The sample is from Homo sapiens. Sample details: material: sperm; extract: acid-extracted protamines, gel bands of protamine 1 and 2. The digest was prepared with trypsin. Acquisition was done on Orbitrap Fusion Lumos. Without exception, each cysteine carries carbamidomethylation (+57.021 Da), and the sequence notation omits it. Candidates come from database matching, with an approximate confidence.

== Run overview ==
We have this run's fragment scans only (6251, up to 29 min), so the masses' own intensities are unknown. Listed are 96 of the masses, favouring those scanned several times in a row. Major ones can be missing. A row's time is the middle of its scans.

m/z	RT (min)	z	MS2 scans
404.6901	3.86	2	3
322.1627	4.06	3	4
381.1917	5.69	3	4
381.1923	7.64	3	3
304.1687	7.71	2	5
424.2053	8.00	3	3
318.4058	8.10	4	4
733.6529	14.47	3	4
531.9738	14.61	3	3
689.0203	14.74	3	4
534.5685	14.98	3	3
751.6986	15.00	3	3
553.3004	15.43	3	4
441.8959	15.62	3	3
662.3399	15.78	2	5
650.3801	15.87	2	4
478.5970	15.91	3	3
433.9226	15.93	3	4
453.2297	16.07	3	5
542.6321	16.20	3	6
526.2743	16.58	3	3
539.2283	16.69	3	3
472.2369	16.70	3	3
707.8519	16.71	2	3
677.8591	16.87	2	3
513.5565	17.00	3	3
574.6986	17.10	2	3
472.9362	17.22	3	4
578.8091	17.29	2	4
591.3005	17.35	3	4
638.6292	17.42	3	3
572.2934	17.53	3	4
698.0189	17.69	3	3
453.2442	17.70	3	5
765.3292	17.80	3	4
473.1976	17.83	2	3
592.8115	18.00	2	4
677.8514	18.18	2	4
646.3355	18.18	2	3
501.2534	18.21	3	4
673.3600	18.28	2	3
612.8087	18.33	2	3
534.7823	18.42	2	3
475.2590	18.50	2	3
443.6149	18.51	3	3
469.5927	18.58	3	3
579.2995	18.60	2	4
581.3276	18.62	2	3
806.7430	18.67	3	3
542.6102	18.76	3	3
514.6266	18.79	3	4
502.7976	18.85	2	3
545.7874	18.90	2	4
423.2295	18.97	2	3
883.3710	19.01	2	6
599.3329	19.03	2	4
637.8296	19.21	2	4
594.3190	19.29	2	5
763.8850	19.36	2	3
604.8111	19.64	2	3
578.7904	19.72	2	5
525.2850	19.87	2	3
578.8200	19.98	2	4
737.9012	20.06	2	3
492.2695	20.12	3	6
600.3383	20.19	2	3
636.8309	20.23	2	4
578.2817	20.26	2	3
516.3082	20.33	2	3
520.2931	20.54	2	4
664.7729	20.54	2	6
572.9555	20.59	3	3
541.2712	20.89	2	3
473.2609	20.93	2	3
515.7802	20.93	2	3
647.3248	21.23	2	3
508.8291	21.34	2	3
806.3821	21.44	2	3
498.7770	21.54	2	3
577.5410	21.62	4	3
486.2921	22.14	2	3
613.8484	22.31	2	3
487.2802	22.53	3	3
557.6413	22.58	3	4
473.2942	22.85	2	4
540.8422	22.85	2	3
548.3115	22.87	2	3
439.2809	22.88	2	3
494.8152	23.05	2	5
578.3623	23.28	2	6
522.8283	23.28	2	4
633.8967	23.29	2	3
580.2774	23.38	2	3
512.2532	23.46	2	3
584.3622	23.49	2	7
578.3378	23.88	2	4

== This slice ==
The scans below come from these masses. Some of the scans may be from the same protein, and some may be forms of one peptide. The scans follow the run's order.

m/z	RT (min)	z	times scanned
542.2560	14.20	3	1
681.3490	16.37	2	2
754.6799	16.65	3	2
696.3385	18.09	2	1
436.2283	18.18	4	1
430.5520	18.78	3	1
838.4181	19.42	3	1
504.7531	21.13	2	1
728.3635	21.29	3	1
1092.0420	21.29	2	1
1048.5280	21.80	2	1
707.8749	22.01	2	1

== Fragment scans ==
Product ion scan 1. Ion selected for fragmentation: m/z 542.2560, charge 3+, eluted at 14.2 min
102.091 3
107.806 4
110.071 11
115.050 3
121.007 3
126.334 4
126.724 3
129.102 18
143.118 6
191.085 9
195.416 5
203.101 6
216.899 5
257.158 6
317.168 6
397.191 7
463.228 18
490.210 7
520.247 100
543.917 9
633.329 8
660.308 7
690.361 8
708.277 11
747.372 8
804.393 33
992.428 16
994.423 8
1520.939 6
Fragment annotation: [(115.050, "internal GG"), (191.085, "a2"), (317.168, "y7^2+"), (463.228, "y5"), (520.247, "y6"), (633.329, "y7"), (708.277, "b7"), (747.372, "y9"), (804.393, "y10"), (992.428, "b11")]
Top hit: SMKGSCGIGGGIGGGSSR (0.90)
Protein: Keratin, type I cytoskeletal 14 (KRT14, P02533) (or a close relative), a common contaminant

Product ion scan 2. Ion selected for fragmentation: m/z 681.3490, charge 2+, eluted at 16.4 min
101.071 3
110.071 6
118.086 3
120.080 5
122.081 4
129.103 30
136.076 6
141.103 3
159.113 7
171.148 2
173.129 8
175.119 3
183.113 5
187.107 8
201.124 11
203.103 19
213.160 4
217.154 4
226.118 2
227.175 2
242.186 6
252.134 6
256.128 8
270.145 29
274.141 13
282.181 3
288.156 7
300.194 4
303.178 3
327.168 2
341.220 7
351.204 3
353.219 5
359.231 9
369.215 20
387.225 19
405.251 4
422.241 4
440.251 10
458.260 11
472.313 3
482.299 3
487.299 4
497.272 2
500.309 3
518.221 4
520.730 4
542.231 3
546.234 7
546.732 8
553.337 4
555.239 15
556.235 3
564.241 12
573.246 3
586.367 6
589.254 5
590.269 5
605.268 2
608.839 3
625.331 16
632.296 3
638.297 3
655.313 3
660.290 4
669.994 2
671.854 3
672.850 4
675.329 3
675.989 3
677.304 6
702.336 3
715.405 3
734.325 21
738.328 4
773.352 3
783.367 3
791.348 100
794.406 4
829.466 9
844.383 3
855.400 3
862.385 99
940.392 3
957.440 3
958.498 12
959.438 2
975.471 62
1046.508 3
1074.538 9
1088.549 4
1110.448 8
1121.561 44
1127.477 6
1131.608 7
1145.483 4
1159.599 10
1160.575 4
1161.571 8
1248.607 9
Fragment annotation: [(159.113, "internal SV-CO"), (173.129, "a2"), (183.113, "b2-H2O"), (187.107, "internal SV"), (201.124, "b2"), (203.103, "y2"), (213.160, "internal VL"), (256.128, "y3-H2O"), (270.145, "b3-H2O"), (274.141, "y3"), (282.181, "internal SVL-H2O"), (288.156, "b3"), (300.194, "internal SVL"), (341.220, "internal VLAG"), (359.231, "a4"), (369.215, "b4-H2O"), (387.225, "b4"), (472.313, "a5"), (482.299, "b5-H2O"), (500.309, "b5"), (553.337, "b6-H2O"), (573.246, "y5-NH3"), (590.269, "y5"), (677.304, "y6"), (734.325, "y7"), (791.348, "y8"), (844.383, "y9-H2O"), (862.385, "y9"), (975.471, "y10"), (1074.538, "y11"), (1088.549, "b11"), (1159.599, "b12"), (1161.571, "y12"), (1248.607, "y13")]
Top hit: ISSVLAGGSCRAPS (0.99)
Protein: Keratin, type I cytoskeletal 14 (KRT14, P02533) (or a close relative), a common contaminant

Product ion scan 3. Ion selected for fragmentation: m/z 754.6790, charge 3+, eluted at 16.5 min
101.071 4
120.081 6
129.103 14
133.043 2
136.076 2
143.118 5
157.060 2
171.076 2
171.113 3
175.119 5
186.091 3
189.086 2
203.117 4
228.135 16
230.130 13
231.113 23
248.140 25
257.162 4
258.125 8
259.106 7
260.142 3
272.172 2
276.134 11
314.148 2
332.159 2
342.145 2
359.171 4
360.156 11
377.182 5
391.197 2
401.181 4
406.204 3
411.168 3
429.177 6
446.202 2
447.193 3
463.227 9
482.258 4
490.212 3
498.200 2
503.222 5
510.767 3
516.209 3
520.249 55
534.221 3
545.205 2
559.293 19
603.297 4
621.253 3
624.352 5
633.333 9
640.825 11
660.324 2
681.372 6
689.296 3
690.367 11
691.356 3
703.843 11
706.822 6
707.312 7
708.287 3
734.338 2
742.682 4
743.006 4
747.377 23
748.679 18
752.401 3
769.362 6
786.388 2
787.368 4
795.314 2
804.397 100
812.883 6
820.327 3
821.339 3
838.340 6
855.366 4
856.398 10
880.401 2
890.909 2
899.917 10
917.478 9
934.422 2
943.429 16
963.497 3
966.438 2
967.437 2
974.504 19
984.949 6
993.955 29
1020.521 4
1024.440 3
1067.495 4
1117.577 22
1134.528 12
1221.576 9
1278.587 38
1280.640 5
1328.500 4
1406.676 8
Compared with scan 1, the neutral mass is about 637.27 Da heavier. The peaks in common include scan 1's y5, y6, y7, y9 and y10.
Fragment annotation: [(101.071, "a1"), (120.081, "imm F"), (133.043, "imm C(cam)"), (143.118, "internal GI-CO"), (171.076, "internal TS-H2O"), (171.113, "internal GI"), (175.119, "y1"), (189.086, "internal TS"), (228.135, "internal GIG"), (248.140, "a2"), (258.125, "b2-H2O"), (259.106, "b2-NH3"), (260.142, "internal MK"), (276.134, "b2"), (332.159, "y3-NH3"), (359.171, "b3-H2O"), (360.156, "b3-NH3"), (377.182, "b3"), (406.204, "y4"), (446.202, "b4-H2O"), (447.193, "b4-NH3"), (463.227, "y5"), (503.222, "y6-NH3"), (520.249, "y6"), (534.221, "b5-NH3"), (621.253, "b6-NH3"), (633.333, "y7"), (703.843, "y16^2+"), (708.287, "b7-NH3"), (747.377, "y9"), (748.679, "precursor-H2O^3+"), (769.362, "y17^2+"), (786.388, "y10-H2O"), (787.368, "y10-NH3"), (804.397, "y10"), (812.883, "y18^2+"), (838.340, "b8-H2O"), (856.398, "y19^2+"), (890.909, "y20-H2O^2+"), (899.917, "y20^2+"), (917.478, "y11"), (934.422, "y21-H2O^2+"), (943.429, "y21^2+"), (966.438, "b9-H2O"), (967.437, "b9-H2O isotope"), (974.504, "y12"), (984.949, "y22-H2O^2+"), (993.955, "y22^2+"), (1024.440, "b10-NH3"), (1067.495, "y23^2+"), (1134.528, "y13"), (1221.576, "y14"), (1278.587, "y15"), (1406.676, "y16")]
Top hit: QFTSSSSMKGSCGIGGGIGGGSSR (0.99)
Protein: Keratin, type I cytoskeletal 14 (KRT14, P02533) (or a close relative), a common contaminant

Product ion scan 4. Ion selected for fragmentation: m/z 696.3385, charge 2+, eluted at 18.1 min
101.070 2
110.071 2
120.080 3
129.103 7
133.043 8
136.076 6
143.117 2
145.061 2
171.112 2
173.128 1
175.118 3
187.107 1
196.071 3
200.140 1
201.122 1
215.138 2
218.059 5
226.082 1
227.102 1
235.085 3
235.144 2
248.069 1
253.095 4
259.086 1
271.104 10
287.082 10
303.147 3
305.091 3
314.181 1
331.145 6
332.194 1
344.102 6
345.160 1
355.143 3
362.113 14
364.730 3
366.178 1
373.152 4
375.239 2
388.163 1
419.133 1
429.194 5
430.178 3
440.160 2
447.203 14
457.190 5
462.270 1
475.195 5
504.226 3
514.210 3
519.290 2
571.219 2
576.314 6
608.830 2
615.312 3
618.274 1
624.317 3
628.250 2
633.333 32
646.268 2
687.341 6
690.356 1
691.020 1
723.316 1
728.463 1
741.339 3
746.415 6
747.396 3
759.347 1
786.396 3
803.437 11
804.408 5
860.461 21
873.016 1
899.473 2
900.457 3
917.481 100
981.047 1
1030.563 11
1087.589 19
Fragment annotation: [(133.043, "imm C(cam)"), (143.117, "internal GI-CO"), (145.061, "b2"), (171.112, "internal GI"), (218.059, "internal CG"), (248.069, "internal SC"), (287.082, "b3-H2O"), (305.091, "b3"), (331.145, "internal CGI"), (344.102, "b4-H2O"), (362.113, "b4"), (375.239, "y3"), (388.163, "internal CGIG"), (447.203, "a5"), (457.190, "b5-H2O"), (462.270, "y4"), (475.195, "b5"), (514.210, "b6-H2O"), (519.290, "y5"), (576.314, "y6"), (615.312, "y7-H2O"), (624.317, "y14^2+"), (628.250, "b8-H2O"), (633.333, "y7"), (646.268, "b8"), (687.341, "precursor-H2O^2+"), (741.339, "b9-H2O"), (746.415, "y8"), (759.347, "b9"), (803.437, "y9"), (860.461, "y10"), (899.473, "y11-H2O"), (900.457, "y11-NH3"), (917.481, "y11"), (1030.563, "y12"), (1087.589, "y13")]
Top hit: GSCGIGGGIGGGSSRI (0.99)
Protein: Keratin, type I cytoskeletal 14 (KRT14, P02533) (or a close relative), a common contaminant

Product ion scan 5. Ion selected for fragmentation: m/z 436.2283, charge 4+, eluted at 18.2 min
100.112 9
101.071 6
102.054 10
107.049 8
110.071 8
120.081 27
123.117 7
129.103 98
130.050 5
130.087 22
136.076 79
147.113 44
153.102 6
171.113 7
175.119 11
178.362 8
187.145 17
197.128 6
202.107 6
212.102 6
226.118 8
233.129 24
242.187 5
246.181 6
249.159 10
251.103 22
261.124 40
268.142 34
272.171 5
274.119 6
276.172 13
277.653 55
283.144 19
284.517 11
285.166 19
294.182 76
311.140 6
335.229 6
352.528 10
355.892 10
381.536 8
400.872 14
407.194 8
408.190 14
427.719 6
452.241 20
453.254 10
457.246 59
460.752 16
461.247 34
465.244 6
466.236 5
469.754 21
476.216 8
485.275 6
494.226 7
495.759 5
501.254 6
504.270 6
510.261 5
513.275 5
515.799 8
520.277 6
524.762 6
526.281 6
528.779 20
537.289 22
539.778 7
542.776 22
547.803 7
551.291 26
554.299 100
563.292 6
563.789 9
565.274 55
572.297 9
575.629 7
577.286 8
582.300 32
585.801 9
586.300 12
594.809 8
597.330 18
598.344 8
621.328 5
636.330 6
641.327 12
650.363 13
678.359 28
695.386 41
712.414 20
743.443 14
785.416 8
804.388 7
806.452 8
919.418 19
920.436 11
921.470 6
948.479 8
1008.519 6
Fragment annotation: [(101.071, "a1"), (102.054, "imm E"), (120.081, "imm F"), (129.103, "y1-H2O"), (130.087, "y1-NH3"), (136.076, "imm Y"), (147.113, "y1"), (233.129, "internal PY-CO"), (242.187, "internal IK"), (251.103, "internal YS"), (261.124, "internal PY"), (268.142, "b2-NH3"), (276.172, "y2-H2O"), (277.653, "y4^2+"), (283.144, "b5-NH3^2+"), (285.166, "b2"), (294.182, "y2"), (311.140, "internal YF"), (407.194, "internal KDY"), (408.190, "internal PYF"), (453.254, "b4"), (457.246, "y3"), (460.752, "b8-H2O^2+"), (461.247, "b8-NH3^2+"), (469.754, "b8^2+"), (494.226, "internal KDYS"), (520.277, "internal IKDY"), (542.776, "b9-NH3^2+"), (551.291, "b9^2+"), (554.299, "y4"), (565.274, "b5-NH3"), (572.297, "y9-NH3^2+"), (582.300, "b5"), (585.801, "b10-H2O^2+"), (586.300, "b10-NH3^2+"), (594.809, "b10^2+"), (636.330, "y10-H2O^2+"), (641.327, "y5"), (678.359, "b6-NH3"), (695.386, "b6"), (804.388, "y6"), (806.452, "b7-NH3"), (919.418, "y7"), (921.470, "b8-NH3")]
Top hit: QRPAEIKDYSPYFK (0.99)
Protein: Keratin, type I cytoskeletal 14 (KRT14, P02533) (or a close relative), a common contaminant

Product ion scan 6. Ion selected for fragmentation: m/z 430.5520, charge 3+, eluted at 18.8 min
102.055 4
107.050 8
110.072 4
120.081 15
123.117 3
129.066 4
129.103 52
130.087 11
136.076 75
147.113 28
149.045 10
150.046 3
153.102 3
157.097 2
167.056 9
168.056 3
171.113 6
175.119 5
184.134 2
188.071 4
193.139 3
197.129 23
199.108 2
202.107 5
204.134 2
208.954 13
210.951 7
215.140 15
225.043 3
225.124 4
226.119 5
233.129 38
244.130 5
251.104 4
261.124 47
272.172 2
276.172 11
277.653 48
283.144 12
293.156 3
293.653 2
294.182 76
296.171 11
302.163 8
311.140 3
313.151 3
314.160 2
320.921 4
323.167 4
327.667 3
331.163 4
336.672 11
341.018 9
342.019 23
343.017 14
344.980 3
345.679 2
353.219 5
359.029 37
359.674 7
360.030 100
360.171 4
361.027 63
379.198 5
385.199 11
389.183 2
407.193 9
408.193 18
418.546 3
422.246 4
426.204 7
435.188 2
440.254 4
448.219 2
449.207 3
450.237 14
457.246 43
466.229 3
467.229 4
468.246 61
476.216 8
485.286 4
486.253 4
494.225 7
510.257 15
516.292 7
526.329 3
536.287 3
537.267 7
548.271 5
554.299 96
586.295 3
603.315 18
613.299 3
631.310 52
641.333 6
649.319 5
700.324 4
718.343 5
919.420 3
Relative to scan 5, this peptide measures about 452.25 Da lighter. The peaks in common include scan 5's y1, y2, y3, y4, y4^2+, y5 and y7.
Fragment annotation: [(102.055, "a1"), (120.081, "imm F"), (129.103, "y1-H2O"), (130.087, "y1-NH3"), (136.076, "imm Y"), (147.113, "y1"), (215.140, "a2"), (225.124, "b2-H2O"), (233.129, "internal PY-CO"), (244.130, "internal KD"), (251.104, "internal YS"), (261.124, "internal PY"), (276.172, "y2-H2O"), (277.653, "y4^2+"), (283.144, "internal YF-CO"), (294.182, "y2"), (311.140, "internal YF"), (353.219, "b3-H2O"), (359.674, "b6-H2O^2+"), (360.171, "b6-NH3^2+"), (407.193, "internal KDY"), (408.193, "internal PYF"), (457.246, "y3"), (468.246, "b4-H2O"), (486.253, "b4"), (494.225, "internal KDYS"), (536.287, "y4-H2O"), (537.267, "y4-NH3"), (554.299, "y4"), (631.310, "b5-H2O"), (641.333, "y5"), (649.319, "b5"), (718.343, "b6-H2O"), (919.420, "y7")]
Top hit: EIKDYSPYFK (0.99)
Protein: Keratin, type I cytoskeletal 14 (KRT14, P02533) (or a close relative), a common contaminant

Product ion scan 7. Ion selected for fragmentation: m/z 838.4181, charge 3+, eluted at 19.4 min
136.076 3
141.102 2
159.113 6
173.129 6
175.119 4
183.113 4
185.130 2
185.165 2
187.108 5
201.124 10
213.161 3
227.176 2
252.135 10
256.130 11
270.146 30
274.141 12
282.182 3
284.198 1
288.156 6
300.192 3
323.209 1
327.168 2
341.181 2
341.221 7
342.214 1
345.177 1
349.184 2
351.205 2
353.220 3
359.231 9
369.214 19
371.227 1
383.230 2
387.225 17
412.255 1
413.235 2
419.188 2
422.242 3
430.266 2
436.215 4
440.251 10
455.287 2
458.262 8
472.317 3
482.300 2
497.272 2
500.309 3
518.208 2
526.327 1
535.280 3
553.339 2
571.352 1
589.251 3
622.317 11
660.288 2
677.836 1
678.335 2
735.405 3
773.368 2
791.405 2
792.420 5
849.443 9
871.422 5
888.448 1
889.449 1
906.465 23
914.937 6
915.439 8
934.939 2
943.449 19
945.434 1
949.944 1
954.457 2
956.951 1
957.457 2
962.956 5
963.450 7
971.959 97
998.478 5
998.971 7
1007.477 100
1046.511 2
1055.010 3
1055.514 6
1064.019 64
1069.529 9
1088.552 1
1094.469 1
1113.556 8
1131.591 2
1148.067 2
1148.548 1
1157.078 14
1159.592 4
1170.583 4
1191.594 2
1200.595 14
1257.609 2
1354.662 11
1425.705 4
Compared with scan 2, this peptide measures about 1151.55 Da heavier. The peaks in common include that scan's b2, b3, b4, b5, b11 and b12. Shifted by that mass: that scan's y2 to 1354.662 (y14 here), y3 to 1425.705 (y15 here).
Fragment annotation: [(136.076, "imm Y"), (159.113, "internal SV-CO"), (173.129, "a2"), (175.119, "y1"), (183.113, "b2-H2O"), (185.130, "internal LA"), (185.165, "internal VL-CO"), (187.108, "internal SV"), (201.124, "b2"), (213.161, "internal VL"), (256.130, "internal APS"), (270.146, "b3-H2O"), (274.141, "internal SSV"), (282.182, "internal SVL-H2O"), (284.198, "internal VLA"), (288.156, "b3"), (300.192, "internal SVL"), (341.221, "internal VLAG"), (349.184, "y3"), (359.231, "a4"), (369.214, "b4-H2O"), (371.227, "internal SVLA"), (387.225, "b4"), (419.188, "y4-NH3"), (436.215, "y4"), (472.317, "a5"), (482.300, "b5-H2O"), (500.309, "b5"), (535.280, "y5"), (553.339, "b6-H2O"), (571.352, "b6"), (622.317, "y6"), (677.836, "y14^2+"), (678.335, "y14^2+ isotope"), (735.405, "y7"), (791.405, "y16^2+"), (792.420, "y8"), (849.443, "y9"), (871.422, "y17^2+"), (888.448, "y10-H2O"), (889.449, "y10-H2O isotope"), (906.465, "y10"), (914.937, "y18^2+"), (915.439, "y18^2+ isotope"), (934.939, "y19-NH3^2+"), (943.449, "y19^2+"), (962.956, "y20-H2O^2+"), (963.450, "y20-NH3^2+"), (971.959, "y20^2+"), (998.478, "y21-H2O^2+"), (998.971, "y21-NH3^2+"), (1007.477, "y21^2+"), (1055.010, "y22-H2O^2+"), (1055.514, "y22-NH3^2+"), (1064.019, "y22^2+"), (1069.529, "y11"), (1088.552, "b11"), (1113.556, "y23^2+"), (1131.591, "a12"), (1148.067, "y24-H2O^2+"), (1148.548, "y24-NH3^2+"), (1157.078, "y24^2+"), (1159.592, "b12"), (1170.583, "y12"), (1200.595, "y25^2+"), (1257.609, "y13"), (1354.662, "y14"), (1425.705, "y15")]
Top hit: ISSVLAGGSCRAPSTYGGGLSVSSSR (0.99)
Protein: Keratin, type I cytoskeletal 14 (KRT14, P02533) (or a close relative), a common contaminant

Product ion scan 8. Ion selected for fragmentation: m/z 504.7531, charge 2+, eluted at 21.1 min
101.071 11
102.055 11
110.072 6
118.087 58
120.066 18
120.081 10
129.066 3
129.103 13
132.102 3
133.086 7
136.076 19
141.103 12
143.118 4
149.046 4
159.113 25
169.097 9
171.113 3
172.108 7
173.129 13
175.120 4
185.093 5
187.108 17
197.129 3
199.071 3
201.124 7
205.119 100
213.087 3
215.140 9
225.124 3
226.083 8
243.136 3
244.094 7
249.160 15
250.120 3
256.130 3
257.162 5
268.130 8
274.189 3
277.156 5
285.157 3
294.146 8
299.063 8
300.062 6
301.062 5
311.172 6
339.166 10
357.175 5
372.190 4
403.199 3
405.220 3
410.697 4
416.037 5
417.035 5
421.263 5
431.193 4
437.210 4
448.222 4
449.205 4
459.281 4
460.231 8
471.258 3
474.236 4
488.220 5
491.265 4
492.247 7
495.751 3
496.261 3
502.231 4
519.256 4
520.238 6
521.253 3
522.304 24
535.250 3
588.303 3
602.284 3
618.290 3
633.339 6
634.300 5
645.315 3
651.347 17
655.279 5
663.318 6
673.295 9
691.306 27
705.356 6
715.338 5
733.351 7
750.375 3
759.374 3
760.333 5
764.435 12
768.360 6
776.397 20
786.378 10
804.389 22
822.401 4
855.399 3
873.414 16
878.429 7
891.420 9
Fragment annotation: [(118.087, "y1"), (136.076, "imm Y"), (141.103, "a2"), (143.118, "internal GL-CO"), (169.097, "b2"), (171.113, "internal GL"), (173.129, "internal LS-CO"), (185.093, "internal PS"), (187.108, "y2-H2O"), (201.124, "internal LS"), (205.119, "y2"), (256.130, "b3"), (285.157, "internal GGGL"), (339.166, "b4-H2O"), (357.175, "b4"), (449.205, "internal PSTY"), (471.258, "y6-H2O"), (492.247, "a5"), (495.751, "precursor-H2O^2+"), (502.231, "b5-H2O"), (520.238, "b5"), (673.295, "b8-H2O"), (691.306, "b8"), (776.397, "a9"), (786.378, "b9-H2O"), (804.389, "b9"), (822.401, "y9-H2O"), (873.414, "b10-H2O"), (891.420, "b10")]
Top hit: APSTYGGGLSV (0.99)
Protein: Keratin, type I cytoskeletal 14 (KRT14, P02533) (or a close relative), a common contaminant

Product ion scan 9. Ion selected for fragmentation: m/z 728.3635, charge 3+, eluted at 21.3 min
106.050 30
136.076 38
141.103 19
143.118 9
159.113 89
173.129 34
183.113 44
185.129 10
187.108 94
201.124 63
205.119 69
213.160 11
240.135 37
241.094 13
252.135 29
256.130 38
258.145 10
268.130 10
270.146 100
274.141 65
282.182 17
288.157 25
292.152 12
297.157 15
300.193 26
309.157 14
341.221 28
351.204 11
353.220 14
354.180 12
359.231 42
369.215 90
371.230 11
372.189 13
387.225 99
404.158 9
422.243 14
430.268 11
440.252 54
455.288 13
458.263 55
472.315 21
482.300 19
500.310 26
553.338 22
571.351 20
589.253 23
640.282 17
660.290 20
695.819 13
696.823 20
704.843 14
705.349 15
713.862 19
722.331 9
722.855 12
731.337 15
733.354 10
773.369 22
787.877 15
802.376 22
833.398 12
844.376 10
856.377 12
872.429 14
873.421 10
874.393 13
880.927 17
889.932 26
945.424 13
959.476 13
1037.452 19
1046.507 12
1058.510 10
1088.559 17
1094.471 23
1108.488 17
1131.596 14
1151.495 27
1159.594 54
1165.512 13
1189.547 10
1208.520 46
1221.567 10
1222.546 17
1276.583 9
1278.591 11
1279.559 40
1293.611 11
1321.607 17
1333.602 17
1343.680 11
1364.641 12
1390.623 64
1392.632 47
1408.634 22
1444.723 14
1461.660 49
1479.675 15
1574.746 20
Relative to scan 7, the neutral mass is about 330.16 Da lighter. Shared peaks include that scan's b2, b3, b4, b5, b6, b11 and b12. Shifted by that mass: scan 7's y4 to 106.050 (y1 here), y5 to 205.119 (y2 here), y6 to 292.152 (y3 here).
Fragment annotation: [(106.050, "y1"), (136.076, "imm Y"), (173.129, "a2"), (183.113, "b2-H2O"), (185.129, "internal LA"), (187.108, "y2-H2O"), (201.124, "b2"), (205.119, "y2"), (213.160, "internal VL"), (240.135, "internal GLS-H2O"), (256.130, "internal APS"), (258.145, "internal GLS"), (270.146, "b3-H2O"), (274.141, "y3-H2O"), (282.182, "internal SVL-H2O"), (288.157, "b3"), (292.152, "y3"), (300.193, "internal SVL"), (341.221, "internal VLAG"), (359.231, "a4"), (369.215, "b4-H2O"), (371.230, "internal SVLA"), (387.225, "b4"), (472.315, "a5"), (482.300, "b5-H2O"), (500.310, "b5"), (553.338, "b6-H2O"), (571.351, "b6"), (713.862, "b15-H2O^2+"), (880.927, "b19-H2O^2+"), (889.932, "b19^2+"), (1088.559, "b11"), (1131.596, "a12"), (1159.594, "b12"), (1343.680, "b14"), (1444.723, "b15")]
Top hit: ISSVLAGGSCRAPSTYGGGLSVS (0.99)
Protein: Keratin, type I cytoskeletal 14 (KRT14, P02533) (or a close relative), a common contaminant

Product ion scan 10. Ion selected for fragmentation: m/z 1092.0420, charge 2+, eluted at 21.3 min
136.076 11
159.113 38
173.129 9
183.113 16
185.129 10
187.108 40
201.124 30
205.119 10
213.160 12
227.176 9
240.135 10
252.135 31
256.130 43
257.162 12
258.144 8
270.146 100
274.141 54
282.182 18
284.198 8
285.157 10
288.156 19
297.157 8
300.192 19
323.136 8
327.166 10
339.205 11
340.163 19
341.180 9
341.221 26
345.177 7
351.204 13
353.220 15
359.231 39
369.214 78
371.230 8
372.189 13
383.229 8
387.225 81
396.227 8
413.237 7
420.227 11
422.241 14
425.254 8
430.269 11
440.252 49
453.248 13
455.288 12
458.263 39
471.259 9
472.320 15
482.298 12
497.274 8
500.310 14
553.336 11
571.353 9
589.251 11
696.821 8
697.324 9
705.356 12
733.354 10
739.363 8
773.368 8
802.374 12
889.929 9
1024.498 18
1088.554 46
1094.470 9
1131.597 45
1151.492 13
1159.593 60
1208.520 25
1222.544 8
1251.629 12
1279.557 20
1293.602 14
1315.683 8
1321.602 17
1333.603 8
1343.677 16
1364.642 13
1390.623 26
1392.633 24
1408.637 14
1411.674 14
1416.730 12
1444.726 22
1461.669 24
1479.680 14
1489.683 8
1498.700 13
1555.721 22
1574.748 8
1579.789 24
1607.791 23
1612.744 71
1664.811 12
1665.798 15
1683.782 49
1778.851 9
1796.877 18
The same neutral mass as scan 9, at another charge and at about the same time. Recurring here: scan 9's b5, b6, b11, b12, b14, b15, b19^2+ and y2.
Fragment annotation: [(136.076, "imm Y"), (173.129, "a2"), (183.113, "b2-H2O"), (185.129, "internal LA"), (187.108, "y2-H2O"), (201.124, "b2"), (205.119, "y2"), (213.160, "internal VL"), (240.135, "internal GLS-H2O"), (256.130, "internal APS"), (258.144, "internal GLS"), (270.146, "b3-H2O"), (274.141, "y3-H2O"), (282.182, "internal SVL-H2O"), (284.198, "internal VLA"), (285.157, "internal GGGL"), (288.156, "b3"), (300.192, "internal SVL"), (341.221, "internal VLAG"), (359.231, "a4"), (369.214, "b4-H2O"), (371.230, "internal SVLA"), (387.225, "b4"), (482.298, "b5-H2O"), (500.310, "b5"), (553.336, "b6-H2O"), (571.353, "b6"), (739.363, "y8"), (889.929, "b19^2+"), (1024.498, "y11"), (1088.554, "b11"), (1131.597, "a12"), (1159.593, "b12"), (1251.629, "y13"), (1315.683, "a14"), (1343.677, "b14"), (1411.674, "y14"), (1416.730, "a15"), (1444.726, "b15"), (1498.700, "y15"), (1555.721, "y16"), (1579.789, "a16"), (1607.791, "b16"), (1612.744, "y17"), (1664.811, "b17"), (1683.782, "y18"), (1778.851, "b19"), (1796.877, "y19")]
Top hit: ISSVLAGGSCRAPSTYGGGLSVS (0.99)
Protein: Keratin, type I cytoskeletal 14 (KRT14, P02533) (or a close relative), a common contaminant

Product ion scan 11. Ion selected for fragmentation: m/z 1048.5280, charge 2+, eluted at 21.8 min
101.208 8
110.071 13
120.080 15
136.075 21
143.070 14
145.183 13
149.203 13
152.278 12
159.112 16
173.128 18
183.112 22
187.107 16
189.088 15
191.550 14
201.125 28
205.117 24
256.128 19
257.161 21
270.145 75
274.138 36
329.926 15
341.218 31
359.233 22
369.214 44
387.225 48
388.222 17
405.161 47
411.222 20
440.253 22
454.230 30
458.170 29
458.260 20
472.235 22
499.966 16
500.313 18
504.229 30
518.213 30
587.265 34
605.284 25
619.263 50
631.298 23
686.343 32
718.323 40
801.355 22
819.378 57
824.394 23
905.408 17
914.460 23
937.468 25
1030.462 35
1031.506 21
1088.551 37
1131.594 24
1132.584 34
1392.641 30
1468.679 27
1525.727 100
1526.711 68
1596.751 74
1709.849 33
Compared with scan 9, the neutral mass is about 87.03 Da lighter. Recurring here: that scan's b2, b4, b5 and b11.
Fragment annotation: [(136.075, "imm Y"), (173.128, "a2"), (183.112, "b2-H2O"), (187.107, "y2-H2O"), (201.125, "b2"), (205.117, "y2"), (270.145, "b3-H2O"), (341.218, "internal VLAG"), (359.233, "a4"), (369.214, "b4-H2O"), (387.225, "b4"), (500.313, "b5"), (824.394, "b17-NH3^2+"), (914.460, "b10-H2O"), (937.468, "y10"), (1088.551, "b11"), (1468.679, "y15"), (1525.727, "y16"), (1596.751, "y17"), (1709.849, "y18")]
Top hit: ISSVLAGGSCRAPSTYGGGLSV (0.90)
Protein: Keratin, type I cytoskeletal 14 (KRT14, P02533) (or a close relative), a common contaminant

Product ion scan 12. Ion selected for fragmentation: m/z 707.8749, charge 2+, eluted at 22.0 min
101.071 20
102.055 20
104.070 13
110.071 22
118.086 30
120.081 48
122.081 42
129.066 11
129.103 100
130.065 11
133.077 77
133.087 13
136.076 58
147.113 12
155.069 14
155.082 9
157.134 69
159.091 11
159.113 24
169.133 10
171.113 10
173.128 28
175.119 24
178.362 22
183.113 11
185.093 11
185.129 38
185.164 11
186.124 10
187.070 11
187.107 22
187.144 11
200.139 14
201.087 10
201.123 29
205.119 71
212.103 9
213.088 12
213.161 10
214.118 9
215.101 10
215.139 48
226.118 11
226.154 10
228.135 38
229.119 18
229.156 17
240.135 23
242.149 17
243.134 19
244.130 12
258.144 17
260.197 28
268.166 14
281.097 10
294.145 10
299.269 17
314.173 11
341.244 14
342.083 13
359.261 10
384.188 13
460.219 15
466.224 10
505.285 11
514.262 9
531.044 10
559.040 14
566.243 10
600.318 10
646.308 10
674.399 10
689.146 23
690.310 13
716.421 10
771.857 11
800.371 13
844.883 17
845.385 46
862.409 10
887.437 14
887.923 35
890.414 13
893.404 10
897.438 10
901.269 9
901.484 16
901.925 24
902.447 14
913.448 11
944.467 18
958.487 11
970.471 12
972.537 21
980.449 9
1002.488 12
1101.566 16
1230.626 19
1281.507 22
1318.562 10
Fragment annotation: [(102.055, "imm E"), (157.134, "a2"), (185.129, "b2"), (260.197, "y2"), (314.173, "b3"), (359.261, "y3"), (716.421, "y6"), (901.484, "y8"), (972.537, "y9"), (1101.566, "y10"), (1230.626, "y11")]
Top hit: ALEEANADLEVKI (0.85)
Protein: Keratin, type I cytoskeletal 14 (KRT14, P02533) (or a close relative), a common contaminant

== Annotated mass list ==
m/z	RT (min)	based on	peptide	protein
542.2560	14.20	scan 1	SMKGSCGIGGGIGGGSSR	KRT14 (or a close relative), a contaminant
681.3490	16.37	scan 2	ISSVLAGGSCRAPS	KRT14 (or a close relative), a contaminant
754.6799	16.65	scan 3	QFTSSSSMKGSCGIGGGIGGGSSR	KRT14 (or a close relative), a contaminant
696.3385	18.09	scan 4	GSCGIGGGIGGGSSRI	KRT14 (or a close relative), a contaminant
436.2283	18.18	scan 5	QRPAEIKDYSPYFK	KRT14 (or a close relative), a contaminant
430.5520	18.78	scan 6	EIKDYSPYFK	KRT14 (or a close relative), a contaminant
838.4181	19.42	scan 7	ISSVLAGGSCRAPSTYGGGLSVSSSR	KRT14 (or a close relative), a contaminant
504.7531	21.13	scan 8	APSTYGGGLSV	KRT14 (or a close relative), a contaminant
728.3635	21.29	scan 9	ISSVLAGGSCRAPSTYGGGLSVS	KRT14 (or a close relative), a contaminant
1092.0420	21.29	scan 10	ISSVLAGGSCRAPSTYGGGLSVS	KRT14 (or a close relative), a contaminant
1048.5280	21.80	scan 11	ISSVLAGGSCRAPSTYGGGLSV	KRT14 (or a close relative), a contaminant
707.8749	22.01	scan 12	ALEEANADLEVKI	KRT14 (or a close relative), a contaminant

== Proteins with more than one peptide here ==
- Scans 1, 2, 3, 4, 5, 6, 7, 8, 9, 10, 11 and 12: 11 peptides of Keratin, type I cytoskeletal 14 (KRT14, P02533), a common contaminant. These scans cover residues 7-56, 135-147 and 154-167 of its 472 residues. 9 of the peptides could also come from a close relative.